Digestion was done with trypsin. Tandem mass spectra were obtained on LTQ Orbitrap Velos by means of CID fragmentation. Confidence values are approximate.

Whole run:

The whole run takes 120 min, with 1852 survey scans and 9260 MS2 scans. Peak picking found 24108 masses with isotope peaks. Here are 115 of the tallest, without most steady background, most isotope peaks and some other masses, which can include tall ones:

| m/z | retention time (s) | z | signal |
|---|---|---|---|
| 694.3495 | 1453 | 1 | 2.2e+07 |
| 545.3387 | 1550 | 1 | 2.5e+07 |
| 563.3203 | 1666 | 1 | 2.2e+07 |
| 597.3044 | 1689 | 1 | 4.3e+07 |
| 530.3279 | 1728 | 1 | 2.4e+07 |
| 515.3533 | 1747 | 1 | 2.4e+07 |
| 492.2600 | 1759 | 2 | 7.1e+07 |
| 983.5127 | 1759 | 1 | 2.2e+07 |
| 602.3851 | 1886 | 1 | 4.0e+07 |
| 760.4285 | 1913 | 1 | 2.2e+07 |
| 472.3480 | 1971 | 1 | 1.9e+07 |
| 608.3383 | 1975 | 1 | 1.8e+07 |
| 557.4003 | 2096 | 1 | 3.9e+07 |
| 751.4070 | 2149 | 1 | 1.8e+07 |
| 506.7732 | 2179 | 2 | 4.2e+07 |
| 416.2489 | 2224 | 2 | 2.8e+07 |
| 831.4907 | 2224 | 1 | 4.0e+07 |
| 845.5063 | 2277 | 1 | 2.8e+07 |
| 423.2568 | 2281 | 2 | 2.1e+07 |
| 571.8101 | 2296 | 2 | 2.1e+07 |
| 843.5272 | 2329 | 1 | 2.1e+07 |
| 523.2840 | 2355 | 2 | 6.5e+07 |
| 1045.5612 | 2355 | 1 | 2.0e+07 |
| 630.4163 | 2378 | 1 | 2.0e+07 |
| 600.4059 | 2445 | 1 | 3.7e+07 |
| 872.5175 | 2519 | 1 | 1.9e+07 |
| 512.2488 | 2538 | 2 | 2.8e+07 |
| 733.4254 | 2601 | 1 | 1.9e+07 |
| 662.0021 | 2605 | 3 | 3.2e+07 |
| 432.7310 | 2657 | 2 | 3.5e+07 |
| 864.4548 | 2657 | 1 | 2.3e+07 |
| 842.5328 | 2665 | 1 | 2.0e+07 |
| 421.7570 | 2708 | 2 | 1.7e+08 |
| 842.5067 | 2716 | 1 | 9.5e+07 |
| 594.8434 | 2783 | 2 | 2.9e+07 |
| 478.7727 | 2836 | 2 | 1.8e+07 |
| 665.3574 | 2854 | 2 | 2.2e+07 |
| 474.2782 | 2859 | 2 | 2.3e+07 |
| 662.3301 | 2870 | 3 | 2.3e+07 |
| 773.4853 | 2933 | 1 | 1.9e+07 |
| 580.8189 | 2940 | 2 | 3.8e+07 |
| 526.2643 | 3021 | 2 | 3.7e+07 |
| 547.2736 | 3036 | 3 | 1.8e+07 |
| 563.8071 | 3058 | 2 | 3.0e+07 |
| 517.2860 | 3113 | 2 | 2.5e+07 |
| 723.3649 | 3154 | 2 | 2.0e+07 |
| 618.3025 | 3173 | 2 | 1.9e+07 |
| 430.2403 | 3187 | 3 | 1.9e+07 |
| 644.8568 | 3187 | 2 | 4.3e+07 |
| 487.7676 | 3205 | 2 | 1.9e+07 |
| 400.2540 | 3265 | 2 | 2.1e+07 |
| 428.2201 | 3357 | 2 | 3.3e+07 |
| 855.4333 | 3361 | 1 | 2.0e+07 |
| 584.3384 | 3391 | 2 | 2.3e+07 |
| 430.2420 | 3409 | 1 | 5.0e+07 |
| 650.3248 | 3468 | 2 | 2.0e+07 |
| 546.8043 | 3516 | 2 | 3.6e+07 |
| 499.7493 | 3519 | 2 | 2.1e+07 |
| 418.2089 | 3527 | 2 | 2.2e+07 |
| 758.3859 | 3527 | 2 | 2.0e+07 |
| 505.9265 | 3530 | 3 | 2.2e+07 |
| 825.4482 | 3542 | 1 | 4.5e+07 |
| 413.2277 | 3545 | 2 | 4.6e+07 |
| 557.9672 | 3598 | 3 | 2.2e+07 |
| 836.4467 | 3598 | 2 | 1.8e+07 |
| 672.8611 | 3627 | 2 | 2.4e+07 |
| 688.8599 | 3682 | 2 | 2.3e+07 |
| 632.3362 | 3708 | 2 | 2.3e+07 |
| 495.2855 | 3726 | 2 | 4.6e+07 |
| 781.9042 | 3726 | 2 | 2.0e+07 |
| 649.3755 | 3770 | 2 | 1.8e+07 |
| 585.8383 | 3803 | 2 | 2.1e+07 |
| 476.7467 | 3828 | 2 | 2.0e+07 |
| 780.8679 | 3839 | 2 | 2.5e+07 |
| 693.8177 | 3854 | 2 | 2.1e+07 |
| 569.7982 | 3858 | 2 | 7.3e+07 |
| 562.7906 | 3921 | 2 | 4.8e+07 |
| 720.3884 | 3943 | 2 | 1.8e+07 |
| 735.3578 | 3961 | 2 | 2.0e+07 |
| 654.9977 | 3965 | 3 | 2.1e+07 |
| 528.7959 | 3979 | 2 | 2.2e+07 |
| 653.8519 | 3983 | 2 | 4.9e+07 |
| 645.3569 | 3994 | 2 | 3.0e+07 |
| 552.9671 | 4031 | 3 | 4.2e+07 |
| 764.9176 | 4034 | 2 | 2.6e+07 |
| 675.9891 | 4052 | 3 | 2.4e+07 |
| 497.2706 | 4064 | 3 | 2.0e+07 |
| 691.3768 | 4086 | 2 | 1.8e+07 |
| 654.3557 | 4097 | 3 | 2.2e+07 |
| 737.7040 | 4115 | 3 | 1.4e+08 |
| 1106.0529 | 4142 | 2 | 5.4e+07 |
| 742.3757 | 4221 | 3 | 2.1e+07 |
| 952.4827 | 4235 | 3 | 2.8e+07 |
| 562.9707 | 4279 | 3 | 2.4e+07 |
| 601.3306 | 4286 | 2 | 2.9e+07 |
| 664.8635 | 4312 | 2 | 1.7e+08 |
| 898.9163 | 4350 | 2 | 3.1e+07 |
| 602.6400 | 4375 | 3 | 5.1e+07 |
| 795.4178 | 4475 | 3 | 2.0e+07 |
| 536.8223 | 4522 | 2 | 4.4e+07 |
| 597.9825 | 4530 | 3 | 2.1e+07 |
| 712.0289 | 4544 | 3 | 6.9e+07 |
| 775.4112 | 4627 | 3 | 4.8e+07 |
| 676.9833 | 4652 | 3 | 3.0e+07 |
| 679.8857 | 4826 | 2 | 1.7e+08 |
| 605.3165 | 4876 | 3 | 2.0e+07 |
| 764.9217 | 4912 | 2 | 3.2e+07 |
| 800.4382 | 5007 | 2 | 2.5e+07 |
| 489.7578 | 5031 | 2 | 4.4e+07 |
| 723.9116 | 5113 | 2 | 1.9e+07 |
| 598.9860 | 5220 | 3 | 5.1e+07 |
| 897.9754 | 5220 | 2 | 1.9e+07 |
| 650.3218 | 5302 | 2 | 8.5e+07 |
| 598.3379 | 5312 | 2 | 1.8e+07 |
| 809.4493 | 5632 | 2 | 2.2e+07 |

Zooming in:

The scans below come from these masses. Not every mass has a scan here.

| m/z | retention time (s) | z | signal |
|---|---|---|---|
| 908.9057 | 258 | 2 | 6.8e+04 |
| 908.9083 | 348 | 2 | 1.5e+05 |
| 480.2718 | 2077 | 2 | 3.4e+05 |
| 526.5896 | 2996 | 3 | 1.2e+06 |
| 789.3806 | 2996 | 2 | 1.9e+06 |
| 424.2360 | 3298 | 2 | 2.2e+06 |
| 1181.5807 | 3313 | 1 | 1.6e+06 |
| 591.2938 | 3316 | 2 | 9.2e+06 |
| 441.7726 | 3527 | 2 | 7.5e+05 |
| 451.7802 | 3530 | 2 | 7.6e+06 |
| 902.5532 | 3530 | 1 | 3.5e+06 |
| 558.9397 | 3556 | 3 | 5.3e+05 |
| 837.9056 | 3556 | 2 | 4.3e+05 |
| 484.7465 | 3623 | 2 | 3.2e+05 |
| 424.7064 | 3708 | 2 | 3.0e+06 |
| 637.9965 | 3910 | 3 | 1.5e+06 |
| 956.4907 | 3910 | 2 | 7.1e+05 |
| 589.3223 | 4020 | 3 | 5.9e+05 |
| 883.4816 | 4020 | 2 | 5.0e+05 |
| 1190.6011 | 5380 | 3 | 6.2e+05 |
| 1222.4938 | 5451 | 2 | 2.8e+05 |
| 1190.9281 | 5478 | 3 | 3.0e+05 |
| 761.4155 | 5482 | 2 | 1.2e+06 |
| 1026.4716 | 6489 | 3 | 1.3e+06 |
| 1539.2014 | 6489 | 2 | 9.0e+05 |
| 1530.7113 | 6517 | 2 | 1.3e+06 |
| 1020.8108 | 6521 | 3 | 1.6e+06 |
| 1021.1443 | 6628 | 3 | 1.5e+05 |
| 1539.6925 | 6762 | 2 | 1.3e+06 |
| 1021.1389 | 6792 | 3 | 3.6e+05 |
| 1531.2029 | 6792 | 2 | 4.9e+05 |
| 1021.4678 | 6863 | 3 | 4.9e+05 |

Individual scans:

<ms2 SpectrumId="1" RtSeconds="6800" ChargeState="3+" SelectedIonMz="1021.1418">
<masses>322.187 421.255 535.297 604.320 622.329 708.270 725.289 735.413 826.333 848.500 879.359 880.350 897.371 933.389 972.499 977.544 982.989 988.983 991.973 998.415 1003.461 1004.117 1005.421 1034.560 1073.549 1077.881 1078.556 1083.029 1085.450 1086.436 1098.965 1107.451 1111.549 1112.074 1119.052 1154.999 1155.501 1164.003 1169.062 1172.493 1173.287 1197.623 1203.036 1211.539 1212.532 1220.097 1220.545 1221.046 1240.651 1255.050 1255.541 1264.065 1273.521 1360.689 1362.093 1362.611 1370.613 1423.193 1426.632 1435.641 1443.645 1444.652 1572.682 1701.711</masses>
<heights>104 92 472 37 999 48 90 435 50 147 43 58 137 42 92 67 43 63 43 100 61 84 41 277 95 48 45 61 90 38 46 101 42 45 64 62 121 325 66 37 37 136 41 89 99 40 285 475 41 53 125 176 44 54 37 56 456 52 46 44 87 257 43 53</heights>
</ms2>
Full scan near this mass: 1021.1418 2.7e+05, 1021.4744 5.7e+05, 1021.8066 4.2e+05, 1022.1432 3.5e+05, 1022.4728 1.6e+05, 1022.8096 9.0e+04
Best hit: QMSTNYTATSSTGLQ(+0.98)EYYGEILSNVFR
Certainty: secure
Not ruled out: none
Assigned peaks: y5 at 622.329, y4 at 535.297, y6 at 735.413, y9 at 1034.560, y7 at 848.500, b8 at 897.371, y10 at 1197.623, b12-H2O at 1255.541, y2 at 322.187, b9 at 998.415, y3 at 421.255, b6 at 725.289, b10 at 1085.450, b14 at 1443.645, y8 at 977.544, y21^2+ at 1169.062, y17^2+ at 988.983, y19^2+ at 1083.029, b8-NH3 at 880.350, y11 at 1360.689, b16 at 1701.711, b7 at 826.333, b6-NH3 at 708.270, b14-NH3 at 1426.632, b12 at 1273.521, b8-H2O at 879.359, b15 at 1572.682, y5-H2O at 604.320, b11 at 1172.493

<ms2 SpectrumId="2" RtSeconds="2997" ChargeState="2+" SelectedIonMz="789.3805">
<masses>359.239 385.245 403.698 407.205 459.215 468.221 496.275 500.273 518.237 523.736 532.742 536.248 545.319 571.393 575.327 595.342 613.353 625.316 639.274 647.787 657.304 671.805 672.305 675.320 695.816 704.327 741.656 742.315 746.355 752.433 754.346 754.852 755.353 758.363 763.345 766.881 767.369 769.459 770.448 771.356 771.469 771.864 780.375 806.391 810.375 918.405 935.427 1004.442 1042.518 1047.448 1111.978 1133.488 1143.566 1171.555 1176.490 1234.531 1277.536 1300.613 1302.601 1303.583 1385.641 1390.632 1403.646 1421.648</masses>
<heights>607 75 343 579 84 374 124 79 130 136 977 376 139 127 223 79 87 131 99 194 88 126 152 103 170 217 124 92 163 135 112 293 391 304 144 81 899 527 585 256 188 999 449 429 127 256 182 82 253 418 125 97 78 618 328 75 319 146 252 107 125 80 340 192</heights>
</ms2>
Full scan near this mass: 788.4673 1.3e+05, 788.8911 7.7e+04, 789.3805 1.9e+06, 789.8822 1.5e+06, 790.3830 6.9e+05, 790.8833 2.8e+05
Best hit: GILTEEENREMTR
Certainty: secure
Not ruled out: none
Assigned peaks: y8^2+ at 532.742, b10 at 1171.555, y3 at 407.205, precursor-H2O^2+ at 780.375, y6 at 806.391, y8-NH3 at 1047.448, y4 at 536.248, y7^2+ at 468.221, y6^2+ at 403.698, b12 at 1403.646, y9-NH3 at 1176.490, y10-NH3 at 1277.536, y7-NH3 at 918.405, b9 at 1042.518, b11 at 1302.601, y11^2+ at 704.327, y10^2+ at 647.787, y7 at 935.427, y11-NH3^2+ at 695.816, y8-H2O^2+ at 523.736, b6-H2O at 625.316, y4-H2O at 518.237, b12-H2O at 1385.641, b5-H2O at 496.275, y5-NH3 at 675.320, y10-NH3^2+ at 639.274, y7-H2O^2+ at 459.215, y11-NH3 at 1390.632, a10 at 1143.566, b4 at 385.245

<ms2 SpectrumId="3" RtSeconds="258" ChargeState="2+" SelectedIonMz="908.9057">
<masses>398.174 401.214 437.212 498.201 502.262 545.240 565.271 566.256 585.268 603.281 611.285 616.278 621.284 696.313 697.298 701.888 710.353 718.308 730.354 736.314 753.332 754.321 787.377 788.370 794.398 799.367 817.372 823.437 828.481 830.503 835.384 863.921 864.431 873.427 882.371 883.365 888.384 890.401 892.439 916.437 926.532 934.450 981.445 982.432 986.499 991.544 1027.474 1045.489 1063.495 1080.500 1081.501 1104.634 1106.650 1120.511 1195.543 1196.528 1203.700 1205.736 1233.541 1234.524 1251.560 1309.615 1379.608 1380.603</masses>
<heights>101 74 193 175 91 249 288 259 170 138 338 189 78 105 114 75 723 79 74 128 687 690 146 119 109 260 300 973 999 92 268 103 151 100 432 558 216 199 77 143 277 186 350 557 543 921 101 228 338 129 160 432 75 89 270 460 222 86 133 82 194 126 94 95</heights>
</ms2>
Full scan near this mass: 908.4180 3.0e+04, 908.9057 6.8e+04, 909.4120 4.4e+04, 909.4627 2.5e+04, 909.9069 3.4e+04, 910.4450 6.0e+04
Best hit: SMTTSLDVVEGMQ(+0.98)FDR
Certainty: secure
Not ruled out: none
Assigned peaks: y6 at 754.321, y7 at 883.365, y8 at 982.432, y10 at 1196.528, b10 at 1063.495, b8-H2O at 817.372, b8 at 835.384, y4 at 566.256, b10-H2O at 1045.489, b12 at 1251.560, y3 at 437.212, b9 at 934.450, y9 at 1081.501, b9-H2O at 916.437, b6-H2O at 603.281, b12-H2O at 1233.541, b7 at 736.314, y11 at 1309.615, y5 at 697.298, b13 at 1380.603, y12-NH3 at 1379.608, b11 at 1120.511, b7-H2O at 718.308, b6 at 621.284

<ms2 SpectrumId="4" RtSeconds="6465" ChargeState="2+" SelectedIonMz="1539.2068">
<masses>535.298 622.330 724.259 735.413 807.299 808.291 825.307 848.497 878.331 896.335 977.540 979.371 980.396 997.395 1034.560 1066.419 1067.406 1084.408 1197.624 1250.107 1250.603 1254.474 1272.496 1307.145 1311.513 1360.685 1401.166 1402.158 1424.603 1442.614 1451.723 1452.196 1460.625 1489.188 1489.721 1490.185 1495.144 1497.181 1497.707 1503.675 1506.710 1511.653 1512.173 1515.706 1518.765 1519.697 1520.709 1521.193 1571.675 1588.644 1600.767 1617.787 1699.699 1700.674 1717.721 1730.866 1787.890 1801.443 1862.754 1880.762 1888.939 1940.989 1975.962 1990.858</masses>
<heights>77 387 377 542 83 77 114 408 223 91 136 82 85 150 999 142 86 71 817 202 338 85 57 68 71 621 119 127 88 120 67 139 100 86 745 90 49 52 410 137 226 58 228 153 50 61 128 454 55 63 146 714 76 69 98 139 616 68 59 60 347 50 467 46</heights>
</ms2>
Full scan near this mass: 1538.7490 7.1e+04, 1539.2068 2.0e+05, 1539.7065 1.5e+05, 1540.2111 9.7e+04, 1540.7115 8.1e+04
Relative to scan 1, the neutral mass is about 16.00 Da heavier. The peaks in common include scan 1's y4, y5, y6, y7, y8, y9, y10 and y11. Shifted by that mass: that scan's b16 to 1717.721.
Best hit: Q(+0.98)M(+15.99)STNYTATSSTGLQEYYGEILSNVFR
Certainty: probable
Not ruled out: none
Assigned peaks: y9 at 1034.560, y10 at 1197.624, y12 at 1489.721, y13 at 1617.787, y11 at 1360.685, y15 at 1787.890, y6 at 735.413, y17 at 1975.962, y7 at 848.497, y5 at 622.330, b6-H2O at 724.259, y16 at 1888.939, y22^2+ 13C at 1250.603, y22^2+ at 1250.107, b9-H2O at 997.395, y13-NH3 at 1600.767, y14 at 1730.866, y8 at 977.540, b14-H2O at 1442.614, y25^2+ at 1401.166, b7-H2O at 825.307, b14 at 1460.625, b16 at 1717.721, b8-H2O at 896.335, y4 at 535.298, b16-H2O at 1699.699, b12-H2O at 1272.496

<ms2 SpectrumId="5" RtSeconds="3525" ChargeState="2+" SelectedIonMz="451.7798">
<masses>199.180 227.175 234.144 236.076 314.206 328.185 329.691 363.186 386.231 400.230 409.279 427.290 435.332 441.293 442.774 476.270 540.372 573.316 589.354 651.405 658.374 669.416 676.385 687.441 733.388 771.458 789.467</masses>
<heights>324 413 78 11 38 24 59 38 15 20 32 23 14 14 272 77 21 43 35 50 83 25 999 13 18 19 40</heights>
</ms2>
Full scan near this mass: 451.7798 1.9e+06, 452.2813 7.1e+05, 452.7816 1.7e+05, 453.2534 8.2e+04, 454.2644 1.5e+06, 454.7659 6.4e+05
Best hit: ILSLIESK
Certainty: secure
Not ruled out: none
Assigned peaks: y6 at 676.385, b2 at 227.175, a2 at 199.180, precursor-H2O^2+ at 442.774, y6-H2O at 658.374, y2 at 234.144, y4 at 476.270, y6-H2O^2+ at 329.691, b6-H2O at 651.405, y7 at 789.467, y3 at 363.186, b3 at 314.206, y5 at 589.354, b4-H2O at 409.279, b6 at 669.416, b4 at 427.290, b5 at 540.372, y7-H2O at 771.458, y7-H2O^2+ at 386.231

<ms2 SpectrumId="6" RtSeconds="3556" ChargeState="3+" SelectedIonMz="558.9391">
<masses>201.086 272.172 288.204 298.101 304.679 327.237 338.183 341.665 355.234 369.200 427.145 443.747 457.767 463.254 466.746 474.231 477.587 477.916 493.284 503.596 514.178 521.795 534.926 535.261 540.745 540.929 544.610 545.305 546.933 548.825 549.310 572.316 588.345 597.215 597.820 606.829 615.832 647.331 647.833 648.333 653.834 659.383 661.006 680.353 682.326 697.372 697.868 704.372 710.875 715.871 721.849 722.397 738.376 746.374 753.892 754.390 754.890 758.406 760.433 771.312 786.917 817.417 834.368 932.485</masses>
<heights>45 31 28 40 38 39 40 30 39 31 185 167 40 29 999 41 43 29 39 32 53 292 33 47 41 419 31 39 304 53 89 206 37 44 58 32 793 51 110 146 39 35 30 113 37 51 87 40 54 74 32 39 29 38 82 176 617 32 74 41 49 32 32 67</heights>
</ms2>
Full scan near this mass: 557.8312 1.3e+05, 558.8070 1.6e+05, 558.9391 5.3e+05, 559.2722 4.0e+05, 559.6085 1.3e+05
Best hit: EDAESTGVHLSGFVAR
Certainty: secure
Not ruled out: none
Assigned peaks: y12^2+ at 615.832, y10^2+ at 521.795, y11^2+ at 572.316, b4-H2O at 427.145, y8^2+ at 443.747, y13^2+ at 680.353, y5 at 549.310, y14^2+ at 715.871, b5-H2O at 514.178, b8-H2O at 771.312, internal-HLS at 338.183, b3-H2O at 298.101, y9^2+ at 493.284, y12-H2O^2+ at 606.829

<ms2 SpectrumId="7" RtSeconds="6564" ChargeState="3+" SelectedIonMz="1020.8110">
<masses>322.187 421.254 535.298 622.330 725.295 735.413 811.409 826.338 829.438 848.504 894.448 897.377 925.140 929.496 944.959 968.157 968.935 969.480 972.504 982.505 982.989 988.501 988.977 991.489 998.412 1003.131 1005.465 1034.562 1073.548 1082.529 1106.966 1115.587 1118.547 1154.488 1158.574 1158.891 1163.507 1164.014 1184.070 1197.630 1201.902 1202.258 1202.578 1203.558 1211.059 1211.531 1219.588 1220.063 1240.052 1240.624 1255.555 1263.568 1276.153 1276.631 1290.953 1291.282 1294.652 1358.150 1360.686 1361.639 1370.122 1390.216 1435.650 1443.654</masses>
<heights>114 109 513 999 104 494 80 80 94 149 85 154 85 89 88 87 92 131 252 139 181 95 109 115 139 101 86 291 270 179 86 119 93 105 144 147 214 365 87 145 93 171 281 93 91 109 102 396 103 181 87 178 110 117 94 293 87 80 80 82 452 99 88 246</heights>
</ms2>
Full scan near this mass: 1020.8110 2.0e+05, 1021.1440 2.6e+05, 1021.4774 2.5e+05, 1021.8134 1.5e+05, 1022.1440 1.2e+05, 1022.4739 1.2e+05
Compared with scan 1, this peptide measures about 0.99 Da lighter. Recurring here: scan 1's y3, y4, y5, y6, y7, y9, y10 and y11. Shifted by that mass, divided by the ion's charge: scan 1's y17^2+ to 988.501, y19^2+ to 1082.529.
Best hit: QMSTNYTATSSTGLQEYYGEILSNVFR
Certainty: secure
Not ruled out: none
Assigned peaks: y5 at 622.330, y4 at 535.298, y6 at 735.413, y9 at 1034.562, b14 at 1443.654, y19^2+ at 1082.529, b8 at 897.377, y7 at 848.504, y10 at 1197.630, b9 at 998.412, y2 at 322.187, y3 at 421.254, b11-H2O at 1154.488, b6 at 725.295, y17^2+ at 988.501, y15^2+ at 894.448, y11 at 1360.686, b7 at 826.338

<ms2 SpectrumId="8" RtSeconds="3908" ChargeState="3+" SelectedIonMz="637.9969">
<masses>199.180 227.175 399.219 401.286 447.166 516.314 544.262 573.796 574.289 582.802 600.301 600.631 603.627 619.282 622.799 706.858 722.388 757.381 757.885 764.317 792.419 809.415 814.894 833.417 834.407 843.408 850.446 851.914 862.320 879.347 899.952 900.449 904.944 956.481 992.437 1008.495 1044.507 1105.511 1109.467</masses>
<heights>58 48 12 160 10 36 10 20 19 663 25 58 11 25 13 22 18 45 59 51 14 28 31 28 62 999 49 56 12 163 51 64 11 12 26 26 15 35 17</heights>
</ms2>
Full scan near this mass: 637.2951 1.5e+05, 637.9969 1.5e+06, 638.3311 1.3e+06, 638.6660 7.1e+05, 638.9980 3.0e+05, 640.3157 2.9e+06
Best hit: LLGDTEGYRGDYIAGIAK
Certainty: probable
Not ruled out: none
Assigned peaks: y16^2+ at 843.408, y17^2+ 13C at 900.449, y16-H2O^2+ at 834.407, y14^2+ 13C at 757.885, a2 at 199.180, y17^2+ at 899.952, y8 at 850.446, b2 at 227.175, y14^2+ at 757.381, y15^2+ at 814.894, y17^3+ at 600.301, y13^2+ at 706.858, b10-H2O at 1044.507, b4 at 399.219

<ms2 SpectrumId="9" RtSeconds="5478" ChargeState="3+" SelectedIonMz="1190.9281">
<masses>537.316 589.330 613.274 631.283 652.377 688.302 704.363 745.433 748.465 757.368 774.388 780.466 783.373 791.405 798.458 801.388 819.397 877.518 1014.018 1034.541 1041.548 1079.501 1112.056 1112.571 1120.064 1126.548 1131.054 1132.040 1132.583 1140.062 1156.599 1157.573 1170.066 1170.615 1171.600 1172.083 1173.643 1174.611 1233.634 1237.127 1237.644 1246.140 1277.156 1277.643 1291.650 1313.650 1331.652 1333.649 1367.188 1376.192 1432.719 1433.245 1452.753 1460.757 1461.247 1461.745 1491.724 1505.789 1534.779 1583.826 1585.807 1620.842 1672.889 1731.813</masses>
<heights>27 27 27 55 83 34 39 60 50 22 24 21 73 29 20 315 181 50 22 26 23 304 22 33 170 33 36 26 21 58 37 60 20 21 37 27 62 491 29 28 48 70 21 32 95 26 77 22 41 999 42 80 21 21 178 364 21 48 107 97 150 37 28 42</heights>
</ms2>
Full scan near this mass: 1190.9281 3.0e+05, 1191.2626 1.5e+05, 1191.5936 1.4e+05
Best hit: AGSGGATFGIPTSAGVPDAVVHDTIVLPYN(+0.98)DTEALR with an M+1 precursor
Certainty: favoured
Not ruled out: none
Assigned peaks: b29^2+ at 1376.192, y28^2+ 13C at 1461.745, b10-H2O at 801.388, y9 at 1079.501, b10 at 819.397, y28^2+ at 1461.247, y20^2+ at 1120.064, y29^2+ at 1534.779, y11 at 1291.650, b16 at 1331.652, b27^2+ at 1246.140, b14-H2O at 1157.573, b25^2+ at 1140.062, b8-H2O at 631.283, y13 at 1505.789, y27^2+ at 1432.719, b29-H2O^2+ at 1367.188, y6 at 704.363, y14 at 1620.842, b25-H2O^2+ at 1131.054, b9-H2O at 688.302, a10 at 791.405, y23^2+ at 1233.634, b27-H2O^2+ at 1237.127, y5 at 589.330, b16-H2O at 1313.650, y18^2+ at 1014.018, y28-NH3^2+ at 1452.753, y24^2+ at 1277.156

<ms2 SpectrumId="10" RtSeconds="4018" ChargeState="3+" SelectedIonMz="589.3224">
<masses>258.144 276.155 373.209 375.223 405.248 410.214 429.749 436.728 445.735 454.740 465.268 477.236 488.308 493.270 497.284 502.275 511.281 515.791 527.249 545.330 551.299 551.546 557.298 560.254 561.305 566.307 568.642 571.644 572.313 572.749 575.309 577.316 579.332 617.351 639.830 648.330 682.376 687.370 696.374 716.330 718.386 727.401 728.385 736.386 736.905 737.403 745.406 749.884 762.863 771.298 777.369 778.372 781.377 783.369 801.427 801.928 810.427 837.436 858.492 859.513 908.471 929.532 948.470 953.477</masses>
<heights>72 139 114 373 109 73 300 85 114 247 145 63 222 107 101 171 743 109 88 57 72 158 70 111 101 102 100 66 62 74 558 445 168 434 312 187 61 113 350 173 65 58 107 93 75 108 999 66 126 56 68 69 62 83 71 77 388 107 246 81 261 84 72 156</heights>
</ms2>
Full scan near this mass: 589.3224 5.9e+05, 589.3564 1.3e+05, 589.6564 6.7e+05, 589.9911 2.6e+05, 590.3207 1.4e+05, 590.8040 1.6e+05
Best hit: YLKETTTALQEIVEK
Certainty: secure
Not ruled out: none
Assigned peaks: y6 at 745.406, b9^2+ at 511.281, b10^2+ at 575.309, y5 at 617.351, b14^2+ at 810.427, y3 at 375.223, b12^2+ at 696.374, b11^2+ at 639.830, y7^2+ at 429.749, b8 at 908.471, b8^2+ at 454.740, y7 at 858.492, y4 at 488.308, b9-H2O^2+ at 502.275, y8^2+ at 465.268, y2 at 276.155, y6^2+ at 373.209, b8-H2O^2+ at 445.735, b12-H2O^2+ at 687.370, b3 at 405.248, y9^2+ at 515.791, b13-H2O^2+ 13C at 737.403, b7 at 837.436, y6-NH3 at 728.385, b6 at 736.386, y8 at 929.532, b14-H2O^2+ 13C at 801.928, b13-H2O^2+ at 736.905, b7-H2O^2+ at 410.214, y2-H2O at 258.144, b14-H2O^2+ at 801.427, y6-H2O at 727.401

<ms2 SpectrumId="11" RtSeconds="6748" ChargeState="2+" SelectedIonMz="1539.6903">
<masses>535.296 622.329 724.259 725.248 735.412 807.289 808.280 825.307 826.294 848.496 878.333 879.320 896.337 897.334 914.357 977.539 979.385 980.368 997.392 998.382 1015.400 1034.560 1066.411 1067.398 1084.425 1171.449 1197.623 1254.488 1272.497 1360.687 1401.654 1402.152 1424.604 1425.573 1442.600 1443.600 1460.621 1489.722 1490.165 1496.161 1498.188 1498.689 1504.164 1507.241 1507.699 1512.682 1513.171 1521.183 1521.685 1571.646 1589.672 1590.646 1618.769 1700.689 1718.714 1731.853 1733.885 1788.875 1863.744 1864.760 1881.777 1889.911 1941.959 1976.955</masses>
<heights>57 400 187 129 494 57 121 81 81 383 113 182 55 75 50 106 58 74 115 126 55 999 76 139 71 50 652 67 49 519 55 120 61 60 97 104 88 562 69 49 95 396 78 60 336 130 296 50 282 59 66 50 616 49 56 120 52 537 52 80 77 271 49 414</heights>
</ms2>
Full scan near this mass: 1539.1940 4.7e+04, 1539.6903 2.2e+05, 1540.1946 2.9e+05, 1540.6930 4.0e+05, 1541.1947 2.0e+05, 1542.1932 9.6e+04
Against scan 4, this peptide measures about 0.97 Da heavier. Recurring here: that scan's y5, y6, y7, y8, y9, y10, y11 and y12. Moved by the same mass: that scan's b16 to 1718.714, y13 to 1618.769, y14 to 1731.853, y15 to 1788.875, y16 to 1889.911.
Best hit: QM(+15.99)STN(+0.98)YTATSSTGLQ(+0.98)EYYGEILSNVFR
Certainty: favoured
Not ruled out: Q(+0.98)M(+15.99)STNYTATSSTGLQ(+0.98)EYYGEILSNVFR - outside chance
These differ only in where the modification sits.
Assigned peaks, taking the likeliest candidate: y9 at 1034.560, y10 at 1197.623, y13 at 1618.769, y12 at 1489.722, y15 at 1788.875, y11 at 1360.687, y6 at 735.412, y17 at 1976.955, y5 at 622.329, y7 at 848.496, precursor-CH4SO^2+ at 1507.699, y16 at 1889.911, b6-H2O at 724.259, b6-NH3 at 725.248, b9-NH3 at 998.382, y14 at 1731.853, y25^2+ at 1402.152, b9-H2O at 997.392, y8 at 977.539, b14-NH3 at 1443.600, b14-H2O at 1442.600, b14 at 1460.621, b7-H2O at 825.307, b7-NH3 at 826.294, b17-H2O 13C at 1864.760, b17 at 1881.777, b8-NH3 at 897.334, b10-H2O at 1084.425, b15 at 1589.672, b15-H2O at 1571.646, y4 at 535.296, b16 at 1718.714, b8-H2O at 896.337, b9 at 1015.400, b17-H2O at 1863.744, b8 at 914.357, b11-H2O at 1171.449, b16-H2O at 1700.689, b12-H2O at 1272.497

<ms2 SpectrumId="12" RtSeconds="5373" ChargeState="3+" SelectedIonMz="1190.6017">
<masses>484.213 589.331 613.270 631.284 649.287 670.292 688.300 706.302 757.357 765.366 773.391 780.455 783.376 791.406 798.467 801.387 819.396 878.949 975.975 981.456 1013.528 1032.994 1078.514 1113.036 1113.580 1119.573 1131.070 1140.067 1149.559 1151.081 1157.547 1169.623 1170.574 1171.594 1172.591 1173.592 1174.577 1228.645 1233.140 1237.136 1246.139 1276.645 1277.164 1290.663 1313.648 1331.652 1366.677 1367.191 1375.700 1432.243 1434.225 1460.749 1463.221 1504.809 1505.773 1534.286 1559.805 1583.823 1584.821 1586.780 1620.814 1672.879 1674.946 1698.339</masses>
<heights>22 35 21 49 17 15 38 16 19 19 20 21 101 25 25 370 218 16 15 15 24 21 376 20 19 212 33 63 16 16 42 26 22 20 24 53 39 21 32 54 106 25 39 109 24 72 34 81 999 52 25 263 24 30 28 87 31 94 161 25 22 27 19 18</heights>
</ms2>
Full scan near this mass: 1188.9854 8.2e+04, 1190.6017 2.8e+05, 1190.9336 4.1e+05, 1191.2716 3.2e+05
Best hit: AGSGGATFGIPTSAGVPDAVVHDTIVLPYNDTEALR with an M+1 precursor
Certainty: probable
Not ruled out: none
Assigned peaks: y26^2+ at 1375.700, y9 at 1078.514, b10-H2O at 801.387, y28^2+ at 1460.749, b10 at 819.396, y20^2+ at 1119.573, y30^2+ at 1584.821, y11 at 1290.663, b27^2+ at 1246.139, y29^2+ at 1534.286, b29-H2O^2+ at 1367.191, b16 at 1331.652, b25^2+ at 1140.067, b27-H2O^2+ at 1237.136, y10-H2O at 1173.592, y27^2+ at 1432.243, b8-H2O at 631.284, b14-H2O at 1157.547, y10-NH3 at 1174.577, b9-H2O at 688.300, y5 at 589.331, y26-H2O^2+ at 1366.677, b25-H2O^2+ at 1131.070, y23^2+ at 1233.140, y13 at 1504.809, y24^2+ at 1276.645, a10 at 791.406, y18^2+ at 1013.528, b16-H2O at 1313.648, b7-H2O at 484.213, b23^2+ at 1032.994, b8 at 649.287, y15^2+ at 878.949, b9 at 706.302, y8 at 981.456

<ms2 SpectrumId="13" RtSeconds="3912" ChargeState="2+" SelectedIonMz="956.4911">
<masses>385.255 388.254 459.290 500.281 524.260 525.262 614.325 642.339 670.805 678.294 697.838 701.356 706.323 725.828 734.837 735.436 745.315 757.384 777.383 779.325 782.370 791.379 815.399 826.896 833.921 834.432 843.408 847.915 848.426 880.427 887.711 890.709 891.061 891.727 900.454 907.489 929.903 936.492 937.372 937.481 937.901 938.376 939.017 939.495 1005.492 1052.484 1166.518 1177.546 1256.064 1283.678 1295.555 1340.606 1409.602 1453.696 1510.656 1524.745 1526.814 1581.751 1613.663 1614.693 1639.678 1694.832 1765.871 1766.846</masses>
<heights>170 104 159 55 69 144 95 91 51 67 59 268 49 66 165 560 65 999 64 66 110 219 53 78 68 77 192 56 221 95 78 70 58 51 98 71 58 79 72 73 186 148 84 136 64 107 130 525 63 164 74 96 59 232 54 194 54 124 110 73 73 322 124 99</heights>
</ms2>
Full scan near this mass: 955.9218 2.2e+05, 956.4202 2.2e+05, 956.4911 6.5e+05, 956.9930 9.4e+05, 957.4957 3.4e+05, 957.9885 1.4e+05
Best hit: LLGDTEGYRGDYIAGIAK
Certainty: secure
Not ruled out: none
Assigned peaks: y14^2+ at 757.384, y7 at 735.436, b11 at 1177.546, b16 at 1694.832, b13 at 1453.696, b15^2+ at 791.379, b14 at 1524.745, y16^2+ at 843.408, y12 at 1283.678, y5 at 459.290, b15 at 1581.751, b17 at 1765.871, b15-H2O^2+ at 782.370, y4 at 388.254, b12 at 1340.606, y12^2+ at 642.339, y9 at 907.489, b9 at 1005.492, b16^2+ at 847.915, b12^2+ at 670.805

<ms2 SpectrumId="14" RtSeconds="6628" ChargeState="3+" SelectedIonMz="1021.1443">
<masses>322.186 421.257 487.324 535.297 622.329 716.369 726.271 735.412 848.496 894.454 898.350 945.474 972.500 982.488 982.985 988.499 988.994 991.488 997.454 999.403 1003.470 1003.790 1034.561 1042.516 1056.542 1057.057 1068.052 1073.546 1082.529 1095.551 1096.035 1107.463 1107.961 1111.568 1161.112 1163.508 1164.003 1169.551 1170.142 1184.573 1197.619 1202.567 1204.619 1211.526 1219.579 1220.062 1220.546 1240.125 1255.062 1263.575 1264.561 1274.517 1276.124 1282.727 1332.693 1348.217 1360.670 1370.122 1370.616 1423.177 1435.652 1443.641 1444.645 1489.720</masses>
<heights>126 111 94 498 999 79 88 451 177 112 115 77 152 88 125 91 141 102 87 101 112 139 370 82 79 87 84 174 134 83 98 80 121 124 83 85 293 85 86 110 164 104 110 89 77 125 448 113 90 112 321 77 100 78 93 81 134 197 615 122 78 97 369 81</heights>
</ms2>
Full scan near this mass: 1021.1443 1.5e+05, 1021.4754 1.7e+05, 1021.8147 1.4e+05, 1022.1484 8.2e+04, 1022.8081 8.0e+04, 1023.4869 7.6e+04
Same precursor as scan 1, but 3 min earlier. A modification may sit on another residue here, which would move the fragments between the two sites. Shared peaks include scan 1's y3, y4, y5, y6, y7, y9, y10 and y11.
Best hit: QMSTN(+0.98)YTATSSTGLQEYYGEILSNVFR
Certainty: uncertain
Not ruled out: Q(+0.98)MSTNYTATSSTGLQEYYGEILSNVFR - outside chance; QMSTNYTATSSTGLQEYYGEILSNVFR with an M+1 precursor - outside chance
The extra dalton could be deamidation or an isotope peak.
Assigned peaks, taking the likeliest candidate: y5 at 622.329, y4 at 535.297, y6 at 735.412, y9 at 1034.561, b14 at 1444.645, y7 at 848.496, y10 at 1197.619, y17^2+ 13C at 988.994, y19^2+ at 1082.529, y11 at 1360.670, y2 at 322.186, b8 at 898.350, y15^2+ at 894.454, y3 at 421.257, b9 at 999.403, y17^2+ at 988.499, b6 at 726.271, y12 at 1489.720, b12 at 1274.517

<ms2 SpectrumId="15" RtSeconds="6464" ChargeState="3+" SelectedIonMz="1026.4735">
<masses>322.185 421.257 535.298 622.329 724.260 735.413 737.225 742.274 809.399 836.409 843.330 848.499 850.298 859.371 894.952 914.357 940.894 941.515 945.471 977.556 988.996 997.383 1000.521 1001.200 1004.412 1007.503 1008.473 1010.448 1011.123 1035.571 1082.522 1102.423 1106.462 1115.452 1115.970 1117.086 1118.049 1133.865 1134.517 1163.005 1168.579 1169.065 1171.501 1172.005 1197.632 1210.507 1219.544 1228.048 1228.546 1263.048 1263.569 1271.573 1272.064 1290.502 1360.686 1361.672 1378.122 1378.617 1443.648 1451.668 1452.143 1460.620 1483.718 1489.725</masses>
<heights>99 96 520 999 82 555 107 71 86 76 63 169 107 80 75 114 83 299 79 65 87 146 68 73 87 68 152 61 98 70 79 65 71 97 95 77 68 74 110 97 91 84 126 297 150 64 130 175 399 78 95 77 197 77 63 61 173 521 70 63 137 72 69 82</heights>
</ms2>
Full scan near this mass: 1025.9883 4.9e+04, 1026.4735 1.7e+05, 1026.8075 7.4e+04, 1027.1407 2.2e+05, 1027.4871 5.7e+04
The same neutral mass as scan 4, at another charge and at about the same time. The peaks in common include scan 4's y4, y5, y6, y7, y8, y10, y11 and y12.
Best hit: Q(+0.98)M(+15.99)STNYTATSSTGLQEYYGEILSNVFR
Certainty: favoured
Not ruled out: QM(+15.99)STN(+0.98)YTATSSTGLQEYYGEILSNVFR - outside chance
These differ only in where the modification sits.
Assigned peaks, taking the likeliest candidate: y5 at 622.329, y6 at 735.413, y4 at 535.298, y7 at 848.499, y10 at 1197.632, b9-H2O at 997.383, b8 at 914.357, y2 at 322.185, y3 at 421.257, y21^2+ at 1168.579, y13^2+ at 809.399, b6-H2O at 724.260, y12 at 1489.725, y19^2+ at 1082.522, b12 at 1290.502, b14 at 1460.620, b6 at 742.274, y20^2+ at 1118.049, y8 at 977.556, b10 at 1102.423, b7 at 843.330, y11 at 1360.686

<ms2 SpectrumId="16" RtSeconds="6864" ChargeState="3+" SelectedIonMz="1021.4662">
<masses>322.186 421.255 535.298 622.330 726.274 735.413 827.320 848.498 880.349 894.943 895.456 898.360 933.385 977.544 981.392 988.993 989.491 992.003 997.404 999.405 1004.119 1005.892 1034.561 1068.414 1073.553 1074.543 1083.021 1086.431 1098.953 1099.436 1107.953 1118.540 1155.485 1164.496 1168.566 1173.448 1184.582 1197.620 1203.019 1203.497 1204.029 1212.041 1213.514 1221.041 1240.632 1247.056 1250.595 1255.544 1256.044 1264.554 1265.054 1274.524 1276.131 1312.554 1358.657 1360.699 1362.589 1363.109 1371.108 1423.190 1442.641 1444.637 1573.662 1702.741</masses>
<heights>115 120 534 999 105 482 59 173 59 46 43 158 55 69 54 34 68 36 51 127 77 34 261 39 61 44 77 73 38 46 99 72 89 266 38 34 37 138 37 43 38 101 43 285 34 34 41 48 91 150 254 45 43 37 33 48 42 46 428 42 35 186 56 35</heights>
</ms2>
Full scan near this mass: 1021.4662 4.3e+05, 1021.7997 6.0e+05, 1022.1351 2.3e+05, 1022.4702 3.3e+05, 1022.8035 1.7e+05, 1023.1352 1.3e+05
Against scan 1, this peptide measures about 0.97 Da heavier. The peaks in common include scan 1's y6, y7, y8, y9, y10, y11, y17^2+ and y19^2+. Moved by the same mass: scan 1's b6 to 726.274, b7 to 827.320, b8 to 898.360, b9 to 999.405, b10 to 1086.431.
Best hit: Q(+0.98)MSTNYTATSSTGLQ(+0.98)EYYGEILSNVFR
Certainty: favoured
Not ruled out: QMSTN(+0.98)YTATSSTGLQ(+0.98)EYYGEILSNVFR - outside chance
These differ only in where the modification sits.
Assigned peaks, taking the likeliest candidate: y5 at 622.330, y4 at 535.298, y6 at 735.413, y9 at 1034.561, b14 at 1444.637, y7 at 848.498, b8 at 898.360, y10 at 1197.620, b9 at 999.405, y3 at 421.255, y2 at 322.186, b6 at 726.274, y19^2+ at 1083.021, b10 at 1086.431, y20^2+ at 1118.540, y8 at 977.544, y17^2+ 13C at 989.491, b7 at 827.320, b8-H2O at 880.349, b15 at 1573.662, b9-H2O at 981.392, y11 at 1360.699, y15^2+ at 894.943, b12 at 1274.524, y22^2+ at 1250.595, y17^2+ at 988.993

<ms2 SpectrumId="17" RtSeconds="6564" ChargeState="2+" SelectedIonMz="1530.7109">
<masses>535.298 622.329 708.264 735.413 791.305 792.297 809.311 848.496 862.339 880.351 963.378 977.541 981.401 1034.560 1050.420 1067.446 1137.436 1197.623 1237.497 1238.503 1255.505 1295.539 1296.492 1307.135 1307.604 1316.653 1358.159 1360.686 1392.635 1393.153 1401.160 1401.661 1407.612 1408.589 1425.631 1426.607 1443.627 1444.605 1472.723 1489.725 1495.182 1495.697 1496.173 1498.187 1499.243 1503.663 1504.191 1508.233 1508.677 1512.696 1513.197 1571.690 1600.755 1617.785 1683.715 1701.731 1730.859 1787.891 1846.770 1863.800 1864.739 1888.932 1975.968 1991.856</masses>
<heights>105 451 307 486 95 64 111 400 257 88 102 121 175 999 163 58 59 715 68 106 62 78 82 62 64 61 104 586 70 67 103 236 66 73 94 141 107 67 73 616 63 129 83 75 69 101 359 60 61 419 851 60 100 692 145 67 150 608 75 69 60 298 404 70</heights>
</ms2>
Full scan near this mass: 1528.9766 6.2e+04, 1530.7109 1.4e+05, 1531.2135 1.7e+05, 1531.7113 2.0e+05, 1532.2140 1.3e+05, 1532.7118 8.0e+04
The same neutral mass as scan 7, in a different charge state and at about the same time. Shared peaks include that scan's b14, y4, y5, y6, y7, y9, y10 and y11.
Best hit: QMSTNYTATSSTGLQEYYGEILSNVFR
Certainty: secure
Not ruled out: none
Assigned peaks: y9 at 1034.560, y10 at 1197.623, y13 at 1617.785, y12 at 1489.725, y15 at 1787.891, y11 at 1360.686, y6 at 735.413, y5 at 622.329, y17 at 1975.968, y7 at 848.496, b6-NH3 at 708.264, y16 at 1888.932, y25^2+ 13C at 1401.661, b9-NH3 at 981.401, y14 at 1730.859, b16-NH3 at 1683.715, b14-NH3 at 1426.607, y8 at 977.541, b7-NH3 at 809.311, b14 at 1443.627, y4 at 535.298, y25^2+ at 1401.160, y13-NH3 at 1600.755, b14-H2O at 1425.631, b8-NH3 at 880.351, b17-NH3 at 1846.770, b17 at 1863.800, y23^2+ at 1307.135, b15 at 1571.690, b10-H2O at 1067.446

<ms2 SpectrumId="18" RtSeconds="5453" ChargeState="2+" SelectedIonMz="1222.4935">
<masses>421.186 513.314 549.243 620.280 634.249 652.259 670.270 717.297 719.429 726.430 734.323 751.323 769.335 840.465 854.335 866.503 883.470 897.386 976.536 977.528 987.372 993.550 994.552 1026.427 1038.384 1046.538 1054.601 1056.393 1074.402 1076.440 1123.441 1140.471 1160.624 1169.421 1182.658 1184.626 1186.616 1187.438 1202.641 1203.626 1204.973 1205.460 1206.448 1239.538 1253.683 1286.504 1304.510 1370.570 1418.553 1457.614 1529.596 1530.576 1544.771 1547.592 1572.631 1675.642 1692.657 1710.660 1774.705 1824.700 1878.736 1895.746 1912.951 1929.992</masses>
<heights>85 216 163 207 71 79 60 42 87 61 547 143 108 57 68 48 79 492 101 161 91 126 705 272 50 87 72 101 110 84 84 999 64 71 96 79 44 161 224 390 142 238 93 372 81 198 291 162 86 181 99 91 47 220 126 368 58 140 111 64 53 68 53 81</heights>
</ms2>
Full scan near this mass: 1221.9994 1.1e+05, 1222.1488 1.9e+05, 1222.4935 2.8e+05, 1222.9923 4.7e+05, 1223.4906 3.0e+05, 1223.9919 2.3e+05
Best hit: EYFTEVCDSMVNEYNAQDMR
Certainty: secure
Not ruled out: none
Assigned peaks: y9 at 1140.471, y6 at 734.323, y7 at 897.386, y10 at 1239.538, y14 at 1675.642, b11 at 1304.510, y8 at 1026.427, b13 at 1547.592, y5 at 620.280, b11-H2O at 1286.504, y12 at 1457.614, y4 at 549.243, y11 at 1370.570, b10-H2O at 1187.438, b6-H2O at 751.323, b14 at 1710.660, y13 at 1572.631, y15 at 1774.705, b9 at 1074.402, b6 at 769.335, b9-H2O at 1056.393, b13-H2O at 1529.596, b13-NH3 at 1530.576, b8 at 987.372, b12 at 1418.553, y3 at 421.186, y9-NH3 at 1123.441, y18^2+ at 1076.440, b5-H2O at 652.259, b16 at 1895.746, b7-H2O at 854.335, b15 at 1824.700, b5 at 670.270, b14-H2O at 1692.657, y6-NH3 at 717.297

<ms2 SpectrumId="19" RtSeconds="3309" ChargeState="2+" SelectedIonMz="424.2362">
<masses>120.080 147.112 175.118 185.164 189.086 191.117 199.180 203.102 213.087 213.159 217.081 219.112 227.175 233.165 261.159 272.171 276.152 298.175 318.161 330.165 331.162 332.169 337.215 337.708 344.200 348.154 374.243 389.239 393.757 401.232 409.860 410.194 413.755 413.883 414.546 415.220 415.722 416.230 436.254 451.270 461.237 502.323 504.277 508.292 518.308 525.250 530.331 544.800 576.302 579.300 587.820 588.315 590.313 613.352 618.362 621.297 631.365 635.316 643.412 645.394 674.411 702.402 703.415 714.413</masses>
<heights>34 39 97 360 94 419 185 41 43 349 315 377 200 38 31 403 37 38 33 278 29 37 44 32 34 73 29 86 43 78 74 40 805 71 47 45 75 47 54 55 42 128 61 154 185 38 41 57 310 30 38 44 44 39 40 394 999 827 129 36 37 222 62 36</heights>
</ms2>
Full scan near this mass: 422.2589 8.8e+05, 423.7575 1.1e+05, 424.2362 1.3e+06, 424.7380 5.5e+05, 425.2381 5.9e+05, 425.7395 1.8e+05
Best hit: LIFSN(+0.98)PR
Certainty: uncertain
Not ruled out: none
Assigned peaks: y2 at 272.171, y5 at 621.297, b5 at 576.302, b2 at 227.175, a2 at 199.180, y1 at 175.118, precursor-NH3^2+ at 415.722, imm F at 120.080, b3 at 374.243

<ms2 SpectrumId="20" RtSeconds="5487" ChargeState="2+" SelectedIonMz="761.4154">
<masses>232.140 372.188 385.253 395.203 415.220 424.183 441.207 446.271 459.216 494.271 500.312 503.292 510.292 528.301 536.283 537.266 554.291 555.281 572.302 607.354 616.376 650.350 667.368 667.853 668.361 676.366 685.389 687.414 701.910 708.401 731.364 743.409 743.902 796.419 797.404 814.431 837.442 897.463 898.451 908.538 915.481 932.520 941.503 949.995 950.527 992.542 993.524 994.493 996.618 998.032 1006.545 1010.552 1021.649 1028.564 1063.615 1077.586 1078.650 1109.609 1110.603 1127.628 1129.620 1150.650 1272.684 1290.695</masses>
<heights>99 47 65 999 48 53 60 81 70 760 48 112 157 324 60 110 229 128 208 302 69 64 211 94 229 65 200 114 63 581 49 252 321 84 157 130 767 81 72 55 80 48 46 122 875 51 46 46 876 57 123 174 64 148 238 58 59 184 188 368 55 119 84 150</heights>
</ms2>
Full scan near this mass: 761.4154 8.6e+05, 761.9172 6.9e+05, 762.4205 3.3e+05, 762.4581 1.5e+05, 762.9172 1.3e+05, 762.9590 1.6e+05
Best hit: LGSNSLLETLVYGR
Certainty: secure
Not ruled out: none
Assigned peaks: y3 at 395.203, y8 at 950.527, y7 at 837.442, y4 at 494.271, y6 at 708.401, b11 at 1127.628, y5 at 607.354, y9 at 1063.615, b6-H2O at 554.291, b7-NH3 at 668.361, b7-H2O at 667.368, b6 at 572.302, b7 at 685.389, b11-NH3 at 1110.603, b11-H2O at 1109.609, b10-H2O at 1010.552, b8-NH3 at 797.404, b12 at 1290.695, b10 at 1028.564, b8 at 814.431, b6-NH3 at 555.281, y10 at 1150.650, y2 at 232.140, y12-NH3^2+ at 667.853, b8-H2O at 796.419, b12-H2O at 1272.684, b9-H2O at 897.463, b9 at 915.481, b9-NH3 at 898.451, b5 at 459.216, y12^2+ at 676.366, b5-H2O at 441.207, y8-H2O at 932.520, b4 at 372.188

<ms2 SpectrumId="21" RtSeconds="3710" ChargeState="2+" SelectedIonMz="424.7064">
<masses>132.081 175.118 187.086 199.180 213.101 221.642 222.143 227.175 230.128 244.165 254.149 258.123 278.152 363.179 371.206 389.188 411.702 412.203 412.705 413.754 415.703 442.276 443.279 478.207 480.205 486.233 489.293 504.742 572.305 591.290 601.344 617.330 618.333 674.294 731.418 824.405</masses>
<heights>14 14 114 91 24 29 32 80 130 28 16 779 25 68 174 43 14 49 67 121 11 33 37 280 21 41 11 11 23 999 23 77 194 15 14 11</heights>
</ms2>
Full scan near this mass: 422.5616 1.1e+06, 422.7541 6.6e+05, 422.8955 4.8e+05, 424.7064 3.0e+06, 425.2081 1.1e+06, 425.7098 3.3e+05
Best hit: AWLDGMR
Certainty: secure
Not ruled out: none
Assigned peaks: y5 at 591.290, b2 at 258.123, y4 at 478.207, b3 at 371.206, a2 at 230.128, y3 at 363.179, y6^2+ at 389.188, b4 at 486.233, b6 at 674.294, y1 at 175.118, precursor-H2O^2+ at 415.703

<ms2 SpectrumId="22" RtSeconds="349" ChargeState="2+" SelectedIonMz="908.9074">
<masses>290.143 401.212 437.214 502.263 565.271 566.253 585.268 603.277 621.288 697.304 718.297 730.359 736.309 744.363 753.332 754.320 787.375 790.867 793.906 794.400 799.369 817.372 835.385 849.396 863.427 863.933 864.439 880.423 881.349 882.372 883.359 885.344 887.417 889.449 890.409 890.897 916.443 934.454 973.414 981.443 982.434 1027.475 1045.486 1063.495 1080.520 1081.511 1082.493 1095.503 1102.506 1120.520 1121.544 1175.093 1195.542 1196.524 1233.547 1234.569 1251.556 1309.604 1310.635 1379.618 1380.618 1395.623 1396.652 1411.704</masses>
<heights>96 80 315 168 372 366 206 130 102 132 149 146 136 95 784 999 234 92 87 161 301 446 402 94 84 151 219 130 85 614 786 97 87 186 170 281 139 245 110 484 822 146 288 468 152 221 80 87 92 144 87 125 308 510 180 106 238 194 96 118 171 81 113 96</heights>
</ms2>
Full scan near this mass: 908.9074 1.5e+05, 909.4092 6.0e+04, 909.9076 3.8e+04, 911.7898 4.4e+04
The same precursor as scan 3, but 2 min later. The peaks in common include scan 3's y4, y5, y6, y7, y8, y9, y10 and y11.
Best hit: SMTTSLDVVEGMQ(+0.98)FDR
Certainty: secure
Not ruled out: none
Assigned peaks: y6 at 754.320, y8 at 982.434, y7 at 883.359, y10 at 1196.524, b10 at 1063.495, b8-H2O at 817.372, b8 at 835.385, y4 at 566.253, y3 at 437.214, b10-H2O at 1045.486, b9 at 934.454, b12 at 1251.556, y9 at 1081.511, y11 at 1309.604, b12-H2O at 1233.547, b13 at 1380.618, b7-H2O at 718.297, b11 at 1120.520, b9-H2O at 916.443, b7 at 736.309, y5 at 697.304, b6-H2O at 603.277, y12-NH3 at 1379.618, y12 at 1396.652, b6 at 621.288, y2 at 290.143, y14-H2O^2+ at 790.867, b11-H2O at 1102.506

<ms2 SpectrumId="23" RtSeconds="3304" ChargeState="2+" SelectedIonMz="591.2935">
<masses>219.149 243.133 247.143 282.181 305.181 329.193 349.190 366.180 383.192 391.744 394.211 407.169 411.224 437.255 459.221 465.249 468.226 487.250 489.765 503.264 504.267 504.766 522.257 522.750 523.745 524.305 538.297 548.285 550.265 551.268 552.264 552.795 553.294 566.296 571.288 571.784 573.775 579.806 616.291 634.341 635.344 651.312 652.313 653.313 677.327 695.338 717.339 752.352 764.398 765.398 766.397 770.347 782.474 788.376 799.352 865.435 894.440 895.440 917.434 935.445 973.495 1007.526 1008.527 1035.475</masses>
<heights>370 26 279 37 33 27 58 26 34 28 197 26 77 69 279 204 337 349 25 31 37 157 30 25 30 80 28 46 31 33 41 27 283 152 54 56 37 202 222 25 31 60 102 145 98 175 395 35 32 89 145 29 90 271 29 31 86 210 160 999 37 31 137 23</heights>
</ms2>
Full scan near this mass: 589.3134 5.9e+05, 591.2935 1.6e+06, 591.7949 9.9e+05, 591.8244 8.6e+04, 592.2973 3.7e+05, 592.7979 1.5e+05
Best hit: FVFATEPNEK
Certainty: secure
Not ruled out: none
Assigned peaks: y8 at 935.445, y6 at 717.339, a2 at 219.149, y4 at 487.250, y8^2+ at 468.226, b2 at 247.143, y8-H2O^2+ at 459.221, y7 at 788.376, y5 at 616.291, b4 at 465.249, b3 at 394.211, b6 at 695.338, y8-H2O at 917.434, b5 at 566.296, b6-H2O at 677.327, a4 at 437.255, b5-H2O at 548.285, a5 at 538.297, b9 at 1035.475

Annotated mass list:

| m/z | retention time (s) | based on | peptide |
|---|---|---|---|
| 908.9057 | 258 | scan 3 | SMTTSLDVVEGMQ(+0.98)FDR |
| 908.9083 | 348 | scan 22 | SMTTSLDVVEGMQ(+0.98)FDR |
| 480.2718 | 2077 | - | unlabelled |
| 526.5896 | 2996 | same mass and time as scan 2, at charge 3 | GILTEEENREMTR |
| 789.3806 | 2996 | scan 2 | GILTEEENREMTR |
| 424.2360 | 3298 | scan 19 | LIFSN(+0.98)PR (uncertain) |
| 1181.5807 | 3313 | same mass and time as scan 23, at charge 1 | FVFATEPNEK |
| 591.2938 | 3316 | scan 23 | FVFATEPNEK |
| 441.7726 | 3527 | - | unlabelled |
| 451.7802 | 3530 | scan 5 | ILSLIESK |
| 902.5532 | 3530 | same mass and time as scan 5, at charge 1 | ILSLIESK |
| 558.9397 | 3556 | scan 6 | EDAESTGVHLSGFVAR |
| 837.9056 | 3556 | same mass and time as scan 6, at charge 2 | EDAESTGVHLSGFVAR |
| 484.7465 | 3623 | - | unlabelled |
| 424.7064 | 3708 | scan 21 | AWLDGMR |
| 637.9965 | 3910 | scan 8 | LLGDTEGYRGDYIAGIAK |
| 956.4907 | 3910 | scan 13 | LLGDTEGYRGDYIAGIAK |
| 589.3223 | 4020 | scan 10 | YLKETTTALQEIVEK |
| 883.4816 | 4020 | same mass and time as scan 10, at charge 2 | YLKETTTALQEIVEK |
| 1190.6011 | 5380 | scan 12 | AGSGGATFGIPTSAGVPDAVVHDTIVLPYNDTEALR with an M+1 precursor |
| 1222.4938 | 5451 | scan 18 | EYFTEVCDSMVNEYNAQDMR |
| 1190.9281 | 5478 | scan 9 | AGSGGATFGIPTSAGVPDAVVHDTIVLPYN(+0.98)DTEALR with an M+1 precursor (uncertain) |
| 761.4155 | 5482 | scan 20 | LGSNSLLETLVYGR |
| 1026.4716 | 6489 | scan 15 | Q(+0.98)M(+15.99)STNYTATSSTGLQEYYGEILSNVFR (site uncertain) |
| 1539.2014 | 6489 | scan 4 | Q(+0.98)M(+15.99)STNYTATSSTGLQEYYGEILSNVFR |
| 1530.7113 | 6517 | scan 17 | QMSTNYTATSSTGLQEYYGEILSNVFR |
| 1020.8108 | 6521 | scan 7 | QMSTNYTATSSTGLQEYYGEILSNVFR |
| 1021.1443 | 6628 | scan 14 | QMSTN(+0.98)YTATSSTGLQEYYGEILSNVFR (uncertain) |
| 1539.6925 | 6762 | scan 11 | QM(+15.99)STN(+0.98)YTATSSTGLQ(+0.98)EYYGEILSNVFR (site uncertain) |
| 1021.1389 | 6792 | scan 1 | QMSTNYTATSSTGLQ(+0.98)EYYGEILSNVFR |
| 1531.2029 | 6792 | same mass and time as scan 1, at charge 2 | QMSTNYTATSSTGLQ(+0.98)EYYGEILSNVFR |
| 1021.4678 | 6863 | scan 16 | Q(+0.98)MSTNYTATSSTGLQ(+0.98)EYYGEILSNVFR (site uncertain) |